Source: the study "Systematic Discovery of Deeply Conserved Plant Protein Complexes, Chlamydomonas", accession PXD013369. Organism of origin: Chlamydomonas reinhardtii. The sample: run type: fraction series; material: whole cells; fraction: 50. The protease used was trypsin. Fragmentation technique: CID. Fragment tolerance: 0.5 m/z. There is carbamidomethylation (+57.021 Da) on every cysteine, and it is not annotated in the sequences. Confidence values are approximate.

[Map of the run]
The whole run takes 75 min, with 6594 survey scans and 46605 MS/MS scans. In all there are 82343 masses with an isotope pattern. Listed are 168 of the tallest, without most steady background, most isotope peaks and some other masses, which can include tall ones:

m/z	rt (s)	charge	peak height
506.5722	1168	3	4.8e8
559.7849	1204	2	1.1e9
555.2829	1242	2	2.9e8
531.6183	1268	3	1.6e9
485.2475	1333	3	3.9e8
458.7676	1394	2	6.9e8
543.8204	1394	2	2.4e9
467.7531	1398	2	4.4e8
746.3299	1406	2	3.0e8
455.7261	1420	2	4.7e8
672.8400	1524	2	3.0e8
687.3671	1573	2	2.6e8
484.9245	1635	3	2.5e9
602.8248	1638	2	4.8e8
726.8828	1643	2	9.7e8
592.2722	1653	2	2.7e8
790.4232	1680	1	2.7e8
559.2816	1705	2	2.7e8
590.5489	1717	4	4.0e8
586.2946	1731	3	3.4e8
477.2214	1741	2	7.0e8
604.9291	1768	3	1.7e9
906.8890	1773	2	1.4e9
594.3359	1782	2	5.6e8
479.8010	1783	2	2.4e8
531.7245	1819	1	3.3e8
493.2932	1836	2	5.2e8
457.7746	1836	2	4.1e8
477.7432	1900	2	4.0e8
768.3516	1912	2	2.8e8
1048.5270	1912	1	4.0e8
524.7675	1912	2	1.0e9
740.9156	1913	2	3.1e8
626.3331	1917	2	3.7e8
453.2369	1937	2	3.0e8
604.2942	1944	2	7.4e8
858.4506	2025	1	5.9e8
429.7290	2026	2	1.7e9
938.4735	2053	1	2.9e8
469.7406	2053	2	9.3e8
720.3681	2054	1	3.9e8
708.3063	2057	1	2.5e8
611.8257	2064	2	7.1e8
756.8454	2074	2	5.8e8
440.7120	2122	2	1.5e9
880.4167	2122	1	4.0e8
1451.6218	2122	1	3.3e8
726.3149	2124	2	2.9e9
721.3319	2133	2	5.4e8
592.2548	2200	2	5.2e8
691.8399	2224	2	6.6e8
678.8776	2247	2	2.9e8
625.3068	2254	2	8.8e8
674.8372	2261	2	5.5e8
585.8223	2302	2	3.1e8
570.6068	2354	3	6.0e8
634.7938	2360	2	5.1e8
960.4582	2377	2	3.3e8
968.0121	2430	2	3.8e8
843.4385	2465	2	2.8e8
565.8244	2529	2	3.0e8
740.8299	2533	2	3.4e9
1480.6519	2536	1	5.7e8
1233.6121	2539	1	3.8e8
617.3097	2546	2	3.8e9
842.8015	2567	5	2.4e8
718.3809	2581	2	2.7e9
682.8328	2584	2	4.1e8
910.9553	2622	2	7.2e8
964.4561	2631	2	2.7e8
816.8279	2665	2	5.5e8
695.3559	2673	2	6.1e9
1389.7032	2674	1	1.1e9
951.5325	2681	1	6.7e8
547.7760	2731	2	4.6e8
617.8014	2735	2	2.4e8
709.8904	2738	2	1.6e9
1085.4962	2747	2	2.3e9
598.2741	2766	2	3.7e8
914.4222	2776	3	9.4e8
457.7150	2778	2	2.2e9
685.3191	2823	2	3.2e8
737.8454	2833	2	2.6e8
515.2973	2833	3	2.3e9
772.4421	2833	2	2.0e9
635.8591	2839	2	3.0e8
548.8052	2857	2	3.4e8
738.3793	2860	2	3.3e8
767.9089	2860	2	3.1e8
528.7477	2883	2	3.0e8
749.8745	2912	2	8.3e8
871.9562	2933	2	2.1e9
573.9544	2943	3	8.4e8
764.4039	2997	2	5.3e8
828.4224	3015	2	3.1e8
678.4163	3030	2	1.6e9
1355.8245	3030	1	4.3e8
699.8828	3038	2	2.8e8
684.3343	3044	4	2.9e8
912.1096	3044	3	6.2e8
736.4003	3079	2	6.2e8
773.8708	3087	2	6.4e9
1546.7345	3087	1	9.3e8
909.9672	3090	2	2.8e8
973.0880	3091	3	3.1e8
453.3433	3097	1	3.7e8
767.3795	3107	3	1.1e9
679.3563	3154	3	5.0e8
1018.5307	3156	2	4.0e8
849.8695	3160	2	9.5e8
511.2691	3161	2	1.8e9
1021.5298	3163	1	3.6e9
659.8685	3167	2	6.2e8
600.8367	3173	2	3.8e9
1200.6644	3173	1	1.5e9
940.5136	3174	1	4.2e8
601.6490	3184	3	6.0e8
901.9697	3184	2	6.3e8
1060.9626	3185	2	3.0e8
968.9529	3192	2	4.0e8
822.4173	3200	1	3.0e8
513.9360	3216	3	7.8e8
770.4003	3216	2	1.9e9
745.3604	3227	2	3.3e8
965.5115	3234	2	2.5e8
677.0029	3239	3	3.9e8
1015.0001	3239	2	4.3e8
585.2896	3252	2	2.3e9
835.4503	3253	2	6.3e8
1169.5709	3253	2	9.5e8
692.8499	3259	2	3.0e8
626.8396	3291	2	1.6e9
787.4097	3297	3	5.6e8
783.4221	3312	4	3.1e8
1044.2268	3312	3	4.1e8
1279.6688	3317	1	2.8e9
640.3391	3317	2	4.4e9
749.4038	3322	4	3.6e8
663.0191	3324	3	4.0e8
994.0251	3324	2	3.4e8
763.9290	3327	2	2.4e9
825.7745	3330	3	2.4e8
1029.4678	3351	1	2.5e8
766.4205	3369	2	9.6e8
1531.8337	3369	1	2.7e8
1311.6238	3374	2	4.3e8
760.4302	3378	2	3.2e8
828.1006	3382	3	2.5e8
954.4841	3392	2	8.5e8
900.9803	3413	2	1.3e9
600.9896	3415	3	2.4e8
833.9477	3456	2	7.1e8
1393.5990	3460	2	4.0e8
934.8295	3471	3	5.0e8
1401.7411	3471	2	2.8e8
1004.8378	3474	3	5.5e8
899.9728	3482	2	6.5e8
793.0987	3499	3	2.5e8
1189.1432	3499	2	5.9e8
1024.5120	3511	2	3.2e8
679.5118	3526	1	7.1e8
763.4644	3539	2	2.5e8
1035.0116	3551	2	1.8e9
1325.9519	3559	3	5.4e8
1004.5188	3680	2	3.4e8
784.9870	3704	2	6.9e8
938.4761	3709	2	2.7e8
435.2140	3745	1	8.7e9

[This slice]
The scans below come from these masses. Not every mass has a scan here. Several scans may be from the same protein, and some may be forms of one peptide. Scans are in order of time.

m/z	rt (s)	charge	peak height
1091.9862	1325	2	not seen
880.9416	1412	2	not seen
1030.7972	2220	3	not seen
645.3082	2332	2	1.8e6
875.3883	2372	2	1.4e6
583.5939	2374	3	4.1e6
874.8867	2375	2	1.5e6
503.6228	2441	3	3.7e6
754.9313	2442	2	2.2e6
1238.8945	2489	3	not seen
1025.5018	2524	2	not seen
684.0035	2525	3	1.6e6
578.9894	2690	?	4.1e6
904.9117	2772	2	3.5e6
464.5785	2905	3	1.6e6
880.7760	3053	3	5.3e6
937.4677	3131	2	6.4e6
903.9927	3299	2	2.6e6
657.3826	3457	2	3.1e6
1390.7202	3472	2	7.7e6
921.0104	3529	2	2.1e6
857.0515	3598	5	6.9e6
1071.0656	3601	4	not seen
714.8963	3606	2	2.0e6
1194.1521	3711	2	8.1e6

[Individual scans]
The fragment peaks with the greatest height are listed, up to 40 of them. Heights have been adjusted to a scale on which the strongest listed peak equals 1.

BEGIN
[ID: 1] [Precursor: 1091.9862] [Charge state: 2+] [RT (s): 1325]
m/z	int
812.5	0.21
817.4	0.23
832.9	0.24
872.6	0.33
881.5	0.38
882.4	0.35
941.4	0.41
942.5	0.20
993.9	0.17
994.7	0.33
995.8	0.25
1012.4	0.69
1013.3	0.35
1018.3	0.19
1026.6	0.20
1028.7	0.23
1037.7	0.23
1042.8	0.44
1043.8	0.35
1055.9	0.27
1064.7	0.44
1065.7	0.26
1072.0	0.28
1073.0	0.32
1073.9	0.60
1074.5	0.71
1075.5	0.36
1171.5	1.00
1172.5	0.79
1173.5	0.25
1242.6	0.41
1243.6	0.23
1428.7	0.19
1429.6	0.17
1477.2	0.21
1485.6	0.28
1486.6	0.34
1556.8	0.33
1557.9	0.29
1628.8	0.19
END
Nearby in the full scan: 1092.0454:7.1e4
Peak annotations: 817.4 [y11] | 1074.5 [y14 +GAE] | 1171.5 [y15 +P] | 1242.6 [y16 +A] | 1428.7 [y18 +GE] | 1485.6 [y19 +G] | 1556.8 [y20 +A] | 812.5 [b11] | 941.4 [b12 +E] | 1012.4 [b13 +A] | 942.5 [b12 isotope] | 1013.3 [b13 isotope] | 1075.5 [y14 isotope] | 1172.5 [y15 isotope] | 1243.6 [y16 isotope] | 1429.6 [y18 isotope] | 1557.9 [y20 isotope]
Interpretation: AAAEAAAAAGGEAPGAEGGGGGGGADGR, probable, 90%
From: PWI domain-containing protein (CHLRE_08g375084v5, A0A2K3DHN1)

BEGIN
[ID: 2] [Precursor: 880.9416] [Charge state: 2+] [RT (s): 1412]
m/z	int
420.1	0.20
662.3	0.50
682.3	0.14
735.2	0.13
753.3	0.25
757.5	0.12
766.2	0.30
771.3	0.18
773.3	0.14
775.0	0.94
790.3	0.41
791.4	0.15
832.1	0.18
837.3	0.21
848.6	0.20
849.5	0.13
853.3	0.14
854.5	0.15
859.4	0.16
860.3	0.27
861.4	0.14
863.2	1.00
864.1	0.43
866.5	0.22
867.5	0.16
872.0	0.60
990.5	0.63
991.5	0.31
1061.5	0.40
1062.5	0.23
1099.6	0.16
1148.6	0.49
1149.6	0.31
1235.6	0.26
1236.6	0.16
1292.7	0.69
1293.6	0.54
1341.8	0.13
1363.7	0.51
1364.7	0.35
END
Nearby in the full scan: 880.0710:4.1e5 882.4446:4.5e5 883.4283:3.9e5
Peak annotations: 420.1 [y4] | 662.3 [y6 +NQ] | 790.3 [y7 +Q] | 990.5 [y9 +LS] | 1061.5 [y10 +A] | 1148.6 [y11 +S] | 1235.6 [y12 +S] | 1292.7 [y13 +G] | 1363.7 [y14 +A] | 775.0 [y16^2+ +GQ] | 771.3 [b9] | 1099.6 [b12 +LSQ] | 1341.8 [b14 +NQ] | 773.3 [y7-NH3] | 859.4 [y8-H2O] | 860.3 [y8-NH3] | 753.3 [b9-H2O] | 866.5 [b10-H2O] | 682.3 [b8-H2O or y14^2+] | 872.0 [parent-H2O^2+] | 791.4 [y7 isotope] | 861.4 [y8-NH3 isotope] | 991.5 [y9 isotope] | 1062.5 [y10 isotope] | 1149.6 [y11 isotope] | 1236.6 [y12 isotope] | 1293.6 [y13 isotope] | 1364.7 [y14 isotope]
Interpretation: VLGQAGSSALSQNQSGEK, confident, 99%
From: Protein kinase domain-containing protein (CHLRE_13g566450v5, A0A2K3CZC6)

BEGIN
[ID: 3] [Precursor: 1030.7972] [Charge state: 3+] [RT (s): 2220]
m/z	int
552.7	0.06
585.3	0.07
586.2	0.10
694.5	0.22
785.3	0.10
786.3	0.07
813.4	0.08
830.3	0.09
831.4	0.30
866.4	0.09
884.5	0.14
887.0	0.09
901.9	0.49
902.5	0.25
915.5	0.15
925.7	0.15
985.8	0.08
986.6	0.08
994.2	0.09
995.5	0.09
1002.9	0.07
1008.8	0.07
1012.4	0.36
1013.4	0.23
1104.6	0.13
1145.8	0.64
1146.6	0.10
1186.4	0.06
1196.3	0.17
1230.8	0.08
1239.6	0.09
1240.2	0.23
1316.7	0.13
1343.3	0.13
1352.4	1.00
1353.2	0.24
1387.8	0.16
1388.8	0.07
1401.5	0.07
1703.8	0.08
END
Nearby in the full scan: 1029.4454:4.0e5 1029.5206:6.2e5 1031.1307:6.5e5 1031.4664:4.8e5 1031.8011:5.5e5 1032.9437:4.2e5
Peak annotations: 1104.6 [y11] | 552.7 [y11^2+] | 694.5 [y14^2+ +PAD] | 1145.8 [y22^2+] | 1196.3 [y23^2+ +T] | 1239.6 [y24^2+ +S] | 1352.4 [y26^2+ +PQ] | 901.9 [y26^3+] | 925.7 [y27^3+ +A] | 1703.8 [b17] | 994.2 [b20^2+ +PAD] | 1230.8 [y24-H2O^2+] | 1343.3 [y26-H2O^2+] | 585.3 [a7] | 830.3 [y17-H2O^2+ or y17-NH3^2+] | 1387.8 [y14 or y27^2+]
Interpretation: GSGDAPQSTPEQMQSSDPADGGLELSTGDKK, possible, 60%
From: Protein kinase domain-containing protein (CHLRE_13g566450v5, A0A2K3CZC6), if the peptide is right

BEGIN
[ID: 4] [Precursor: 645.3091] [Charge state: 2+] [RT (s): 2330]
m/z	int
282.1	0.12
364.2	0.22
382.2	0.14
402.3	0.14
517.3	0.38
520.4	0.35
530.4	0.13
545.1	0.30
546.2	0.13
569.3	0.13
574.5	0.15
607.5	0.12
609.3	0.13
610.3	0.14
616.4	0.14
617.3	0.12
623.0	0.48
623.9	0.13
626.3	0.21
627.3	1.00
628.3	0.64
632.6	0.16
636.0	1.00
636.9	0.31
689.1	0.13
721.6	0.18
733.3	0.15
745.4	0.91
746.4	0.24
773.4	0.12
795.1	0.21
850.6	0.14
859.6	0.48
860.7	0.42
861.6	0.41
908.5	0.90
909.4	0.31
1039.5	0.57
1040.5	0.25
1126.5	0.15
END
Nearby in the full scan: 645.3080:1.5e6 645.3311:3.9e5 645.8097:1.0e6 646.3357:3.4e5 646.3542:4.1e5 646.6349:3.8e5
Peak annotations: 402.3 [y4] | 517.3 [y5 +D] | 745.4 [y7 +VE] | 908.5 [y8 +Y] | 1039.5 [y9 +M] | 520.4 [y9^2+] | 1126.5 [y10 +S] | 382.2 [b3 +YSM] | 545.1 [b4 +Y] | 773.4 [b6 +VE] | 626.3 [b5-H2O] | 364.2 [b3-H2O or y7-H2O^2+] | 636.0 [parent-H2O^2+] | 546.2 [b4 isotope] | 746.4 [y7 isotope] | 909.4 [y8 isotope] | 1040.5 [y9 isotope]
Interpretation: YSMYVEDGVVK, confident, 99%
From: Glutaredoxin-dependent peroxiredoxin (CHLRE_01g014350v5, A8HPG8)

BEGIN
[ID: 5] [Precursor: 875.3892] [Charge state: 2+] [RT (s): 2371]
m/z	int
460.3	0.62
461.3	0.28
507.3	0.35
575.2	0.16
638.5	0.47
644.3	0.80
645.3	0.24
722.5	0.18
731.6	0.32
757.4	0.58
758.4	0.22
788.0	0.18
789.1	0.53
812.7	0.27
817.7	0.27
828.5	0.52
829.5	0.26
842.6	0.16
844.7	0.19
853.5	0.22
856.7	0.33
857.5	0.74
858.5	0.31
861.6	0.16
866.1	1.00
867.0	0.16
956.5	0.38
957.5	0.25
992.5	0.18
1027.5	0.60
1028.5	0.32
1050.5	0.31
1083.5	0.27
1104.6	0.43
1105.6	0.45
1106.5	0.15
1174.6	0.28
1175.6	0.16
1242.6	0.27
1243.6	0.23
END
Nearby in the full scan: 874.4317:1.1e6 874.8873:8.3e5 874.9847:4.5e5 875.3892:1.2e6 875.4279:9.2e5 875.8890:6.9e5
Peak annotations: 507.3 [y4] | 644.3 [y5 +H] | 757.4 [y6 +L] | 828.5 [y7 +A] | 956.5 [y8 +Q] | 1027.5 [y9 +A] | 1174.6 [y10 +F] | 638.5 [y11^2+ +T] | 731.6 [y13^2+ +AD] | 789.1 [y14^2+ +D] | 575.2 [b6] | 992.5 [b10] | 1105.6 [b11 +L] | 1242.6 [b12 +H] | 788.0 [b15^2+ +TCA] | 722.5 [y13-H2O^2+ or b7] | 866.1 [parent-H2O^2+] | 645.3 [y5 isotope] | 758.4 [y6 isotope] | 829.5 [y7 isotope] | 957.5 [y8 isotope] | 1028.5 [y9 isotope] | 1106.5 [b11 isotope] | 1175.6 [y10 isotope] | 1243.6 [b12 isotope]
Interpretation: GDDADTFAQALHTCAR selected as M+1, confident, 99%
From: Golgi to ER traffic protein 4 (CHLRE_06g282950v5, A0A2K3DPV5)

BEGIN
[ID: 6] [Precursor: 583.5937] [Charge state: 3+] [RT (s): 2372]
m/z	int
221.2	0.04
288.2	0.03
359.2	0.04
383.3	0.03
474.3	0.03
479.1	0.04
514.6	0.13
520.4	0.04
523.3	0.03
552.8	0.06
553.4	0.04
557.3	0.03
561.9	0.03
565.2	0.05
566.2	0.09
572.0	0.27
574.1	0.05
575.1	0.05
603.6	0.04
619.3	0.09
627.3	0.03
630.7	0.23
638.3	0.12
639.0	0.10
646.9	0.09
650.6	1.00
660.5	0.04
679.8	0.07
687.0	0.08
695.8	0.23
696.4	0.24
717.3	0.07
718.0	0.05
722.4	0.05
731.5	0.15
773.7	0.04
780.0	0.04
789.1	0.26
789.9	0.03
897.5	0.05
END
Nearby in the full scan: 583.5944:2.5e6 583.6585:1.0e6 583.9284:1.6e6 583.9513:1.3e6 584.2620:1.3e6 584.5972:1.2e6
Peak annotations: 514.6 [y9^2+] | 638.3 [y11^2+ +TF] | 695.8 [y12^2+ +D] | 731.5 [y13^2+ +A] | 789.1 [y14^2+ +D] | 359.2 [b4] | 474.3 [b5 +D] | 575.1 [b6 +T] | 553.4 [b11^2+] | 627.3 [y5-NH3] | 687.0 [y12-H2O^2+] | 557.3 [b6-H2O]
Interpretation: GDDADTFAQALHTCAR, probable, 90%
From: Golgi to ER traffic protein 4 (CHLRE_06g282950v5, A0A2K3DPV5)

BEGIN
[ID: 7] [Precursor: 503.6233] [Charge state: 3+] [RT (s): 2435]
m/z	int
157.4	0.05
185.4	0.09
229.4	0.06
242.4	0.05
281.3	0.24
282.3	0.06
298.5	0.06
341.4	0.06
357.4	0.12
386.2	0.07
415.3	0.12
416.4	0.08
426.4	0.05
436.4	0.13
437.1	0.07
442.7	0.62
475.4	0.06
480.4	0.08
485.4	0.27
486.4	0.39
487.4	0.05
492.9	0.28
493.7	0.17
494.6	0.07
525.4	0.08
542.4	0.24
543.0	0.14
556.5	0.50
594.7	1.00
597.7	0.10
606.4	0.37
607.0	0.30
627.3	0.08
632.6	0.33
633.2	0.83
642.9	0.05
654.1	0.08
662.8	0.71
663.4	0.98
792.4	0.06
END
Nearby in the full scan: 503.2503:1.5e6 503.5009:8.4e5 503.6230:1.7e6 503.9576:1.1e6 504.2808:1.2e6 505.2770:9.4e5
Peak annotations: 436.4 [y8^2+] | 492.9 [y9^2+ +L] | 542.4 [y10^2+ +V] | 606.4 [y11^2+ +Q] | 662.8 [y12^2+ +L] | 442.7 [y12^3+] | 298.5 [b3 +ALL] | 426.4 [b4 +Q] | 525.4 [b5 +V] | 792.4 [b8-H2O]
Interpretation: ALLQVLTAANTHTR, probable, 90%
From: Golgi to ER traffic protein 4 (CHLRE_06g282950v5, A0A2K3DPV5)

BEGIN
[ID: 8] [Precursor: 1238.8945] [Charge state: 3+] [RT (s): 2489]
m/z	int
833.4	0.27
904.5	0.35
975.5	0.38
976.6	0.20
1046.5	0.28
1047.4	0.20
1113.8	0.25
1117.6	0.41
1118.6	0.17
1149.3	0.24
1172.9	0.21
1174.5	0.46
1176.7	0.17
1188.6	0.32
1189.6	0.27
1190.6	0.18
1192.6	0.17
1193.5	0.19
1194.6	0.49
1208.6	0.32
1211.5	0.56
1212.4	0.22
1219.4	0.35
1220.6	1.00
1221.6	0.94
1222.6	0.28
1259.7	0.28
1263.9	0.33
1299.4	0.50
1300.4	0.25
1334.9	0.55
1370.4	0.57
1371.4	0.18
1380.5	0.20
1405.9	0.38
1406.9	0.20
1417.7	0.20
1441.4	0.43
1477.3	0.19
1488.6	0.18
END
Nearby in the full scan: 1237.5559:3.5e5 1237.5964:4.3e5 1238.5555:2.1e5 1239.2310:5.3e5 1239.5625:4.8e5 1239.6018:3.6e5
Peak annotations: none
Interpretation: no peptide assigned

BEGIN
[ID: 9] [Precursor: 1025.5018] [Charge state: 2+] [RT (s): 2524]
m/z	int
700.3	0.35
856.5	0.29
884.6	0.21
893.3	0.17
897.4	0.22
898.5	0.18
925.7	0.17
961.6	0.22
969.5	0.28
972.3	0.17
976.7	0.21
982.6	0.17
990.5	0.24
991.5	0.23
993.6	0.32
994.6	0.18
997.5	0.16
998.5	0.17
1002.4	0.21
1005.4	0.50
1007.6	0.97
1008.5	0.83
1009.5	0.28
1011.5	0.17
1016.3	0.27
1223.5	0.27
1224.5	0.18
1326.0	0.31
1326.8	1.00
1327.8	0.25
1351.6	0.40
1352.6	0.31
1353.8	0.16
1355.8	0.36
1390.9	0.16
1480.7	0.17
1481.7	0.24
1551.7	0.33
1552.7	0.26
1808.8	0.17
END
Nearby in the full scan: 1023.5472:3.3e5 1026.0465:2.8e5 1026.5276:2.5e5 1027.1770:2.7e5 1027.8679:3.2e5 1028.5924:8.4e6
Peak annotations: 897.4 [y7] | 1223.5 [y9 +YY] | 1351.6 [y11 +GA] | 1480.7 [y12 +E] | 1551.7 [y13 +A] | 1808.8 [y16 +GTV] | 990.5 [b10] | 1481.7 [b14] | 1224.5 [y9 isotope] | 1352.6 [y11 isotope] | 1552.7 [y13 isotope]
Interpretation: IKGTVAEGAYYEAQQMYK, confident, 99%
From: Golgi to ER traffic protein 4 (CHLRE_06g282950v5, A0A2K3DPV5)

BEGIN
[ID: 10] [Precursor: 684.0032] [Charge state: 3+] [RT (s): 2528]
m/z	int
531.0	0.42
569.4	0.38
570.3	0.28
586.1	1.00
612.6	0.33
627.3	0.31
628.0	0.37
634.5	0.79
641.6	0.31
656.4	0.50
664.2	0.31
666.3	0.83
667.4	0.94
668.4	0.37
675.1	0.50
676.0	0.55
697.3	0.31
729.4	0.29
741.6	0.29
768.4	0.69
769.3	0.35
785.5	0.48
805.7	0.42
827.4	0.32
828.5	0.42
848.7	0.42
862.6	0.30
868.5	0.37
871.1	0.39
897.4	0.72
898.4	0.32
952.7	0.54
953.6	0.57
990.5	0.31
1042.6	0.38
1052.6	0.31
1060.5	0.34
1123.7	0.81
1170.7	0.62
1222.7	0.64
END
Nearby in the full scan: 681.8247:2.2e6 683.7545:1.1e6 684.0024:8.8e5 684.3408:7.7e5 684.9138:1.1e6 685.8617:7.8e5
Peak annotations: 569.4 [y4] | 697.3 [y5 +Q] | 768.4 [y6 +A] | 897.4 [y7 +E] | 1060.5 [y8 +Y] | 612.6 [y9^2+ +Y] | 827.4 [b9] | 990.5 [b10 +Y] | 741.6 [b14^2+] | 805.7 [b15^2+ +Q] | 871.1 [b16^2+ +M] | 952.7 [b17^2+ +Y] | 769.3 [y6 isotope] | 898.4 [y7 isotope]
Interpretation: IKGTVAEGAYYEAQQMYK, confident, 99%
From: Golgi to ER traffic protein 4 (CHLRE_06g282950v5, A0A2K3DPV5)

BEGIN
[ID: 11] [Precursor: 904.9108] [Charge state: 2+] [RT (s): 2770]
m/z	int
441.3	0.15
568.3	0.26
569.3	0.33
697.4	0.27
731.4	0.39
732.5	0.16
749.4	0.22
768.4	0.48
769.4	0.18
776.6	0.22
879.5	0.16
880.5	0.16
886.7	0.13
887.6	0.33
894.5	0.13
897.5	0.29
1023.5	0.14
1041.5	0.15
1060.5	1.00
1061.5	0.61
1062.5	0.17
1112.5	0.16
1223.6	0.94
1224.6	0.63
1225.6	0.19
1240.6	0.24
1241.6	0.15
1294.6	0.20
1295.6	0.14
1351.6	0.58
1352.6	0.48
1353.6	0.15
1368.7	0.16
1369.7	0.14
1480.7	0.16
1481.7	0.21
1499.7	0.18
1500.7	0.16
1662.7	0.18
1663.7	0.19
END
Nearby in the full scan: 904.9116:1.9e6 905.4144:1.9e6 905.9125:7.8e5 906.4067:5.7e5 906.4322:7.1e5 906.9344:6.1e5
Compared with scan 10, the neutral mass is about 241.18 Da lighter. Recurring here: that scan's y4, y5, y6, y7 and y8. Shifted by that mass: that scan's b10 to 749.4 (b8 here).
Peak annotations: 441.3 [y3 +MYK] | 569.3 [y4 +Q] | 697.4 [y5 +Q] | 768.4 [y6 +A] | 897.5 [y7 +E] | 1060.5 [y8 +Y] | 1223.6 [y9 +Y] | 1294.6 [y10 +A] | 1351.6 [y11 +G] | 1480.7 [y12 +E] | 776.6 [y13^2+ +A] | 749.4 [b8] | 1041.5 [b10 +YE] | 1112.5 [b11 +A] | 1240.6 [b12 +Q] | 1368.7 [b13 +Q] | 1499.7 [b14 +M] | 1662.7 [b15 +Y] | 879.5 [y7-H2O] | 568.3 [b7-H2O] | 731.4 [b8-H2O] | 894.5 [b9-H2O] | 1023.5 [b10-H2O] | 1481.7 [b14-H2O] | 732.5 [b8-H2O isotope] | 769.4 [y6 isotope] | 1061.5 [y8 isotope] | 1224.6 [y9 isotope] | 1241.6 [b12 isotope] | 1295.6 [y10 isotope] | 1352.6 [y11 isotope] | 1369.7 [b13 isotope] | 1500.7 [b14 isotope] | 1663.7 [b15 isotope]
Interpretation: GTVAEGAYYEAQQMYK, confident, 99%
From: Golgi to ER traffic protein 4 (CHLRE_06g282950v5, A0A2K3DPV5)

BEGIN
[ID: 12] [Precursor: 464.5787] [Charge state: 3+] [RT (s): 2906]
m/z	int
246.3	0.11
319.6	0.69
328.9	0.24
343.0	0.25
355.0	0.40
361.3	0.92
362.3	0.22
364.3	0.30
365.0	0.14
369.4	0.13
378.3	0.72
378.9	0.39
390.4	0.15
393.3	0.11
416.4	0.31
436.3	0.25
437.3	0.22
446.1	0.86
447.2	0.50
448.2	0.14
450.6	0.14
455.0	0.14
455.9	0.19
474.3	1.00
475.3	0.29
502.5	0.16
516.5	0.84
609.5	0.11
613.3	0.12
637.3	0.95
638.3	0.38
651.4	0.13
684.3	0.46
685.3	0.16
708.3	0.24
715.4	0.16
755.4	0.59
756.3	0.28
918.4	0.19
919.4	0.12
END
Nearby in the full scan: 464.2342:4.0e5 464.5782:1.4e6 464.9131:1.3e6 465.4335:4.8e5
Peak annotations: 361.3 [y2 +WR] | 474.3 [y3 +L] | 637.3 [y4 +Y] | 708.3 [y5 +A] | 355.0 [y5^2+] | 390.4 [y6^2+ +A] | 613.3 [b6] | 684.3 [b7 +A] | 343.0 [b7^2+] | 755.4 [b8 +A] | 378.3 [b8^2+] | 918.4 [b9 +Y] | 516.5 [b10^2+ +L] | 609.5 [b11^2+ +W] | 369.4 [b8-H2O^2+] | 362.3 [y2 isotope] | 475.3 [y3 isotope] | 638.3 [y4 isotope] | 685.3 [b7 isotope] | 756.3 [b8 isotope] | 919.4 [b9 isotope]
Interpretation: GIHSAFAAYLWR, confident, 99%
From: Golgi to ER traffic protein 4 (CHLRE_06g282950v5, A0A2K3DPV5)

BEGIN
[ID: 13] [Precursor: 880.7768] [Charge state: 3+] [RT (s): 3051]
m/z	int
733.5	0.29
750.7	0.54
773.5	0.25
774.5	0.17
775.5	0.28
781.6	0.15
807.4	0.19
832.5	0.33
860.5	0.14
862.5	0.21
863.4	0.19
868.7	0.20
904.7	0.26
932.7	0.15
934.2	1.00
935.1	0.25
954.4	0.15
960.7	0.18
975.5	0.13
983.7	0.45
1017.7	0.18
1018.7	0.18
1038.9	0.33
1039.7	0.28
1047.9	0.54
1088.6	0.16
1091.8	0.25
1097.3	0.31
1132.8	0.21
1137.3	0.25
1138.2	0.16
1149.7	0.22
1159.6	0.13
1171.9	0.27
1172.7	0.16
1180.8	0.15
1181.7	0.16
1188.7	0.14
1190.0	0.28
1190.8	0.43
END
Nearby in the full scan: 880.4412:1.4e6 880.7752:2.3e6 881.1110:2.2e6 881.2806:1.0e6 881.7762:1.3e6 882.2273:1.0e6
Peak annotations: 733.5 [y6] | 832.5 [y7 +V] | 960.7 [y9 +GA] | 1017.7 [y10 +G] | 1188.7 [y13 +GGG] | 934.2 [y19^2+] | 1047.9 [y21^2+ +QV] | 1097.3 [y22^2+ +V] | 1132.8 [y23^2+ +A] | 773.5 [b7] | 904.7 [b19^2+] | 1091.8 [b22^2+ +VQF] | 983.7 [y20^2+ or b9]
Interpretation: LFDAVQVPLHDSEGGGGGAVQFDPVK selected as M+1, probable, 95%
From: Pherophorin domain-containing protein (CHLRE_16g693300v5, A0A2K3CSG0)

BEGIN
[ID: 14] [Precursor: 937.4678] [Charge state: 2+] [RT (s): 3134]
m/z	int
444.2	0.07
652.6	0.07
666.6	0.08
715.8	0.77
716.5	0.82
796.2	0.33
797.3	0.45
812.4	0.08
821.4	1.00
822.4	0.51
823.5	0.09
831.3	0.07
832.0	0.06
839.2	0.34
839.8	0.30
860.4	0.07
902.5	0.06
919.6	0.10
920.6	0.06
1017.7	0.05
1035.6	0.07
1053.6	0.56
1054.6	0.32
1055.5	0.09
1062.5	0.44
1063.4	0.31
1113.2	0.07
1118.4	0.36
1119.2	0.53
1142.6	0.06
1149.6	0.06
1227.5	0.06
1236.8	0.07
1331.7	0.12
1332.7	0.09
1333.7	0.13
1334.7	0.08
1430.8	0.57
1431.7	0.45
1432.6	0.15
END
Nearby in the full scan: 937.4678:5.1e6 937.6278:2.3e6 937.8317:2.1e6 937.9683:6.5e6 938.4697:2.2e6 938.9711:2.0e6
Peak annotations: 821.4 [y6] | 1062.5 [y9 +GAI] | 1149.6 [y10 +S] | 1236.8 [y11 +S] | 1333.7 [y12 +P] | 1430.8 [y13 +P] | 715.8 [y13^2+] | 796.2 [y14^2+ +C] | 831.3 [y15^2+ +A] | 444.2 [b4] | 812.4 [b8] | 1053.6 [b11 +GAI] | 1035.6 [b11-H2O] | 822.4 [y6 isotope] | 1054.6 [b11 isotope] | 1063.4 [y9 isotope] | 1334.7 [y12 isotope] | 1431.7 [y13 isotope]
Interpretation: VLACPPSSGAIPWFESR, confident, 99%
From: Pherophorin domain-containing protein (CHLRE_16g693300v5, A0A2K3CSG0)

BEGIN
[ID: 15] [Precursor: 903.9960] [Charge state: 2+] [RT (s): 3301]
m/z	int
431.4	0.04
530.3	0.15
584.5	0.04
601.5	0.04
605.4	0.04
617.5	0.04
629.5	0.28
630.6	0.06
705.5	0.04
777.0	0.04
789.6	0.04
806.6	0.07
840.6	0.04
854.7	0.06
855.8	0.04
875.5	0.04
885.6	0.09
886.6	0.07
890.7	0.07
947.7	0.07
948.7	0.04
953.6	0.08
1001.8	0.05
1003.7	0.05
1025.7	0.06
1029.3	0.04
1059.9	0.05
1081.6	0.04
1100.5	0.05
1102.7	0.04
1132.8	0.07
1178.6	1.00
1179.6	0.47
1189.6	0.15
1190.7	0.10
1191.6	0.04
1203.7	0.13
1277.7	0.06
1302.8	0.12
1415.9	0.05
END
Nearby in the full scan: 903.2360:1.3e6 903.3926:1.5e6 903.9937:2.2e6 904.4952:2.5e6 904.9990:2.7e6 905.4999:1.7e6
Peak annotations: 705.5 [y6] | 806.6 [y7 +T] | 953.6 [y8 +F] | 1081.6 [y10 +GA] | 1178.6 [y11 +P] | 1277.7 [y12 +V] | 530.3 [b5] | 629.5 [b6 +V] | 1001.8 [b10] | 1102.7 [b11 +T] | 789.6 [y7-NH3] | 431.4 [a4] | 601.5 [a6] | 630.6 [b6 isotope] | 1179.6 [y11 isotope]
Interpretation: VVLFAVPGAFTPTCSLK, probable, 90%
From: Glutaredoxin-dependent peroxiredoxin (CHLRE_01g014350v5, A8HPG8)

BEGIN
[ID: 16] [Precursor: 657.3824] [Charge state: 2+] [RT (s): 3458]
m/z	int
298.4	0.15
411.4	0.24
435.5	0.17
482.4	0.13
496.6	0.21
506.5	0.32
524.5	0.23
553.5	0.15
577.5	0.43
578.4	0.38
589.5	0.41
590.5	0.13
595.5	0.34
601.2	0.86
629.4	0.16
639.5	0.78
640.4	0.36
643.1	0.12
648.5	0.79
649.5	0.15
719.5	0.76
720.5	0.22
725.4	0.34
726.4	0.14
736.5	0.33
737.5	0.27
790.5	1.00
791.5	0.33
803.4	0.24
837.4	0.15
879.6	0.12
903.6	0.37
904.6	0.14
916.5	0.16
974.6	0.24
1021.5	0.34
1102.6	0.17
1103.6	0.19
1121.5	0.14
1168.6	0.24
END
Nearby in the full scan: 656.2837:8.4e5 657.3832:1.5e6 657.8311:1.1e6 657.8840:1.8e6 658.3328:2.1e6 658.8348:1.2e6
Peak annotations: 435.5 [y3 +FLR] | 506.5 [y4 +A] | 577.5 [y5 +A] | 719.5 [y7 +AA] | 790.5 [y8 +A] | 903.6 [y9 +L] | 974.6 [y10 +A] | 1103.6 [y11 +E] | 601.2 [y12^2+ +P] | 411.4 [b4] | 524.5 [b5 +L] | 595.5 [b6 +A] | 879.6 [b10] | 496.6 [a5] | 720.5 [y7 isotope] | 791.5 [y8 isotope] | 904.6 [y9 isotope]
Interpretation: LPEALAAAAAFLR, confident, 99%
From: Pherophorin domain-containing protein (CHLRE_16g693300v5, A0A2K3CSG0)

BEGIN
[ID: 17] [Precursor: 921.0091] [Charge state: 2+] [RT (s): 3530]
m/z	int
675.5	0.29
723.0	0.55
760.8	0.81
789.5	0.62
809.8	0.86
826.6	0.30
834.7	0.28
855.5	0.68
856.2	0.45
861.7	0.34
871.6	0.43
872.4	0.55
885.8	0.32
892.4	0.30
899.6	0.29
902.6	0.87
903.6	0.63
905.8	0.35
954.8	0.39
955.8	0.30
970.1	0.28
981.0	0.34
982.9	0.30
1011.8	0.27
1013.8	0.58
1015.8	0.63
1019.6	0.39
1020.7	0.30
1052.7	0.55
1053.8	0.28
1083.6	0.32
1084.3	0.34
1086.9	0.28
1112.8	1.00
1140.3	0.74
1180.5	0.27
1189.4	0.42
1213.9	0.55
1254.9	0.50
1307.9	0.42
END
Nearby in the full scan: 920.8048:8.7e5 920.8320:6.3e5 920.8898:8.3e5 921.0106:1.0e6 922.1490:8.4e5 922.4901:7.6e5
Peak annotations: 675.5 [y6] | 789.5 [y7 +N] | 902.6 [y8 +L] | 1015.8 [y9 +L] | 885.8 [y16^2+] | 826.6 [b8] | 1052.7 [b10 +LL] | 903.6 [y8 isotope] | 1053.8 [b10 isotope]
Interpretation: AVNILSDILLNSNLDAR, probable, 90%
From: mitochondrial processing peptidase (CHLRE_12g523850v5, A8J5P7)

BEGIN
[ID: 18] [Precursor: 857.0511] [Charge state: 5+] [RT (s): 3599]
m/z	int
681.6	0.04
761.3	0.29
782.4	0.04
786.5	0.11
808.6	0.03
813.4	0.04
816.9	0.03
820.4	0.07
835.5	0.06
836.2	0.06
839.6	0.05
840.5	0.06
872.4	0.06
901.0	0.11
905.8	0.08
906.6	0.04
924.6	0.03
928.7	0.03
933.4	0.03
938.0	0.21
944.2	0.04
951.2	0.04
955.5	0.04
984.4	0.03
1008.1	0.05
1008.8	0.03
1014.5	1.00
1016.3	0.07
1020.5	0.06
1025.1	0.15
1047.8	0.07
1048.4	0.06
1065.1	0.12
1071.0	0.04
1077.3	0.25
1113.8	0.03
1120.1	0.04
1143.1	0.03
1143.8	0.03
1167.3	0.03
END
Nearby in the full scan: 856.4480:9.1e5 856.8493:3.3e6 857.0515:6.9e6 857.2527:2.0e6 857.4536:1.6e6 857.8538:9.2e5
Peak annotations: 872.4 [y8] | 761.3 [y14^2+] | 782.4 [b7] | 924.6 [b9 +AA] | 938.0 [y26-H2O^3+]
Interpretation: ALYDAFTAAQSTPLDTPTAHFAELLLLAVEHVPVSPHAHK selected as M+2, probable, 90%
From: Golgi to ER traffic protein 4 (CHLRE_06g282950v5, A0A2K3DPV5)

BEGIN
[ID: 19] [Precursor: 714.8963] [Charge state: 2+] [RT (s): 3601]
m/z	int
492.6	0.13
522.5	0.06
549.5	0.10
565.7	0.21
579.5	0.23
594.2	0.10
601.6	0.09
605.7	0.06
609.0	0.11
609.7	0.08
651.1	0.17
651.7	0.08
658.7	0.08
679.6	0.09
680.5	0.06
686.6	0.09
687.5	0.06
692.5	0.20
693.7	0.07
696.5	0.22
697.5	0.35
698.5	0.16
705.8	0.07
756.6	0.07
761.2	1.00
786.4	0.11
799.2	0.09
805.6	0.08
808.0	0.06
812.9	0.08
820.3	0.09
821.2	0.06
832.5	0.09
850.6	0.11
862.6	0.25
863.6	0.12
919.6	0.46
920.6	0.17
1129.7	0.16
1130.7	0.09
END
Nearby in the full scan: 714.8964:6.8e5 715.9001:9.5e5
Peak annotations: 522.5 [y4] | 692.5 [y6 +LG] | 805.6 [y7 +L] | 862.6 [y8 +G] | 919.6 [y9 +G] | 1129.7 [y11 +PL] | 565.7 [y11^2+] | 594.2 [y12^2+ +G] | 651.1 [y14^2+ +GG] | 686.6 [y15^2+ +A] | 850.6 [b11] | 832.5 [b11-H2O] | 693.7 [y6 isotope] | 863.6 [y8 isotope] | 920.6 [y9 isotope] | 1130.7 [y11 isotope]
Interpretation: GAGGGPLGGLLGDLFK, confident, 99%
From: Golgi to ER traffic protein 4 (CHLRE_06g282950v5, A0A2K3DPV5)

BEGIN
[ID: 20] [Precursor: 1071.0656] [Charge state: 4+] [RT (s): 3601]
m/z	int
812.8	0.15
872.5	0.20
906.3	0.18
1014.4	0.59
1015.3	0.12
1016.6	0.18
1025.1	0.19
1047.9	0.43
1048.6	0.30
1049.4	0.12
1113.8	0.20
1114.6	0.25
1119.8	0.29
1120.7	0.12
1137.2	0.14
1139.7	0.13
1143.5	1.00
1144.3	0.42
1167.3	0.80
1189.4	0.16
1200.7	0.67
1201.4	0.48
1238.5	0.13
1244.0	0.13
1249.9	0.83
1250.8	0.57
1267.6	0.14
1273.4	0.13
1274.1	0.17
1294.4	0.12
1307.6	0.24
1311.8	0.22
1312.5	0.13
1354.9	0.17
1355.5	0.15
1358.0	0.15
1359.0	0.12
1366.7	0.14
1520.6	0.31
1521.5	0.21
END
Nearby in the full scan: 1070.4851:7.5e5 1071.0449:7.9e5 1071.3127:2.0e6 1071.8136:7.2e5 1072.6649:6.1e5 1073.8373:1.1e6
Peak annotations: 872.5 [y8] | 1307.6 [y24^2+] | 1358.0 [y25^2+ +T] | 1047.9 [y29^3+] | 1200.7 [y34^3+] | 1273.4 [y36^3+ +AF] | 1520.6 [y28^2+ or y14]
Interpretation: ALYDAFTAAQSTPLDTPTAHFAELLLLAVEHVPVSPHAHK selected as M+2, likely, 70%
From: Golgi to ER traffic protein 4 (CHLRE_06g282950v5, A0A2K3DPV5), if the peptide is right

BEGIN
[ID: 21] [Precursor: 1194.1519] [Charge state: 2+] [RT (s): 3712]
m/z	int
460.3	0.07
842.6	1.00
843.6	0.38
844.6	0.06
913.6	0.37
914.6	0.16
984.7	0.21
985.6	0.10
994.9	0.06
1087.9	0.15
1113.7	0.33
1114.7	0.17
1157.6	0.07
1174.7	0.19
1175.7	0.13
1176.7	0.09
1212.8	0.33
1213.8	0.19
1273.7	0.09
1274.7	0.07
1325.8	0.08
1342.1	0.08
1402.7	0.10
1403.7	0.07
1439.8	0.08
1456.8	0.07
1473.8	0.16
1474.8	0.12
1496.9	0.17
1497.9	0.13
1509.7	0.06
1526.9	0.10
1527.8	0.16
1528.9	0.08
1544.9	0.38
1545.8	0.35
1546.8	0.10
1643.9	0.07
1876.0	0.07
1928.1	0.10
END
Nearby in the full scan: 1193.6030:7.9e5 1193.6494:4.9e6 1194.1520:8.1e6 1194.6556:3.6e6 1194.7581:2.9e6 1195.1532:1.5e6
Peak annotations: 460.3 [y4] | 842.6 [y7 +PWV] | 913.6 [y8 +A] | 984.7 [y9 +A] | 1113.7 [y10 +E] | 1212.8 [y11 +V] | 1325.8 [y12 +I] | 1439.8 [y13 +N] | 1496.9 [y14 +G] | 1643.9 [y15 +F] | 994.9 [y19^2+] | 1087.9 [y20^2+ +W] | 1174.7 [b11] | 1273.7 [b12 +V] | 1402.7 [b13 +E] | 1473.8 [b14 +A] | 1544.9 [b15 +A] | 1157.6 [b11-NH3] | 1456.8 [b14-NH3] | 1526.9 [b15-H2O] | 1527.8 [b15-NH3] | 843.6 [y7 isotope] | 914.6 [y8 isotope] | 985.6 [y9 isotope] | 1114.7 [y10 isotope] | 1175.7 [b11 isotope] | 1213.8 [y11 isotope] | 1274.7 [b12 isotope] | 1403.7 [b13 isotope] | 1474.8 [b14 isotope] | 1497.9 [y14 isotope] | 1528.9 [b15-NH3 isotope] | 1545.8 [b15 isotope]
Interpretation: LVWLGSSFGNIVEAAPWVSVVR selected as M+1, confident, 99%
From: Pherophorin domain-containing protein (CHLRE_16g693300v5, A0A2K3CSG0)

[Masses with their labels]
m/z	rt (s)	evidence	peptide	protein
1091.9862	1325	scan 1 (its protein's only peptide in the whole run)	AAAEAAAAAGGEAPGAEGGGGGGGADGR	PWI domain-containing protein (A0A2K3DHN1) (rests on one peptide)
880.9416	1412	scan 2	VLGQAGSSALSQNQSGEK	Protein kinase domain-containing protein (A0A2K3CZC6)
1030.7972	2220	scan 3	GSGDAPQSTPEQMQSSDPADGGLELSTGDKK (uncertain)	Protein kinase domain-containing protein (A0A2K3CZC6), if the peptide is right
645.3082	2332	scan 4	YSMYVEDGVVK	Glutaredoxin-dependent peroxiredoxin (A8HPG8)
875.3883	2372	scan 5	GDDADTFAQALHTCAR selected as M+1	Golgi to ER traffic protein 4 (A0A2K3DPV5)
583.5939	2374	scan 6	GDDADTFAQALHTCAR	Golgi to ER traffic protein 4 (A0A2K3DPV5)
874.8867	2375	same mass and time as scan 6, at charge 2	GDDADTFAQALHTCAR	Golgi to ER traffic protein 4 (A0A2K3DPV5)
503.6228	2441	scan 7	ALLQVLTAANTHTR	Golgi to ER traffic protein 4 (A0A2K3DPV5)
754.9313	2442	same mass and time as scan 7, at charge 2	ALLQVLTAANTHTR	Golgi to ER traffic protein 4 (A0A2K3DPV5)
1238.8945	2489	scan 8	unassigned	-
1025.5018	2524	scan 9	IKGTVAEGAYYEAQQMYK	Golgi to ER traffic protein 4 (A0A2K3DPV5)
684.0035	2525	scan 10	IKGTVAEGAYYEAQQMYK	Golgi to ER traffic protein 4 (A0A2K3DPV5)
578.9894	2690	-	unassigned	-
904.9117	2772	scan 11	GTVAEGAYYEAQQMYK	Golgi to ER traffic protein 4 (A0A2K3DPV5)
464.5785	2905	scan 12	GIHSAFAAYLWR	Golgi to ER traffic protein 4 (A0A2K3DPV5)
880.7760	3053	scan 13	LFDAVQVPLHDSEGGGGGAVQFDPVK selected as M+1	Pherophorin domain-containing protein (A0A2K3CSG0)
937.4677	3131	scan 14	VLACPPSSGAIPWFESR	Pherophorin domain-containing protein (A0A2K3CSG0)
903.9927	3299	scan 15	VVLFAVPGAFTPTCSLK	Glutaredoxin-dependent peroxiredoxin (A8HPG8)
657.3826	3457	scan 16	LPEALAAAAAFLR	Pherophorin domain-containing protein (A0A2K3CSG0)
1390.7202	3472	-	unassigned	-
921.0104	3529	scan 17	AVNILSDILLNSNLDAR	mitochondrial processing peptidase (A8J5P7)
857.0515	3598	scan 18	ALYDAFTAAQSTPLDTPTAHFAELLLLAVEHVPVSPHAHK selected as M+2	Golgi to ER traffic protein 4 (A0A2K3DPV5)
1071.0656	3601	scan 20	ALYDAFTAAQSTPLDTPTAHFAELLLLAVEHVPVSPHAHK selected as M+2 (uncertain)	Golgi to ER traffic protein 4 (A0A2K3DPV5), if the peptide is right
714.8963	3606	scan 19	GAGGGPLGGLLGDLFK	Golgi to ER traffic protein 4 (A0A2K3DPV5)
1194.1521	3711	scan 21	LVWLGSSFGNIVEAAPWVSVVR selected as M+1	Pherophorin domain-containing protein (A0A2K3CSG0)

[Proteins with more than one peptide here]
- Scans 4 and 15: 2 peptides of Glutaredoxin-dependent peroxiredoxin (CHLRE_01g014350v5, A8HPG8). These scans cover residues 69-85 and 161-171 of its 194 residues.
- Scans 5, 6, 7, 9, 10, 11, 12, 18 and 19: 7 peptides of Golgi to ER traffic protein 4 (CHLRE_06g282950v5, A0A2K3DPV5). These scans cover residues 12-29, 158-169, 186-201, 215-228, 237-276 and 314-329 of its 335 residues. Scan 20 may belong here too.
- Scans 13, 14, 16 and 21: 4 peptides of Pherophorin domain-containing protein (CHLRE_16g693300v5, A0A2K3CSG0). These scans cover residues 151-163, 255-271, 291-312 and 438-463 of its 567 residues.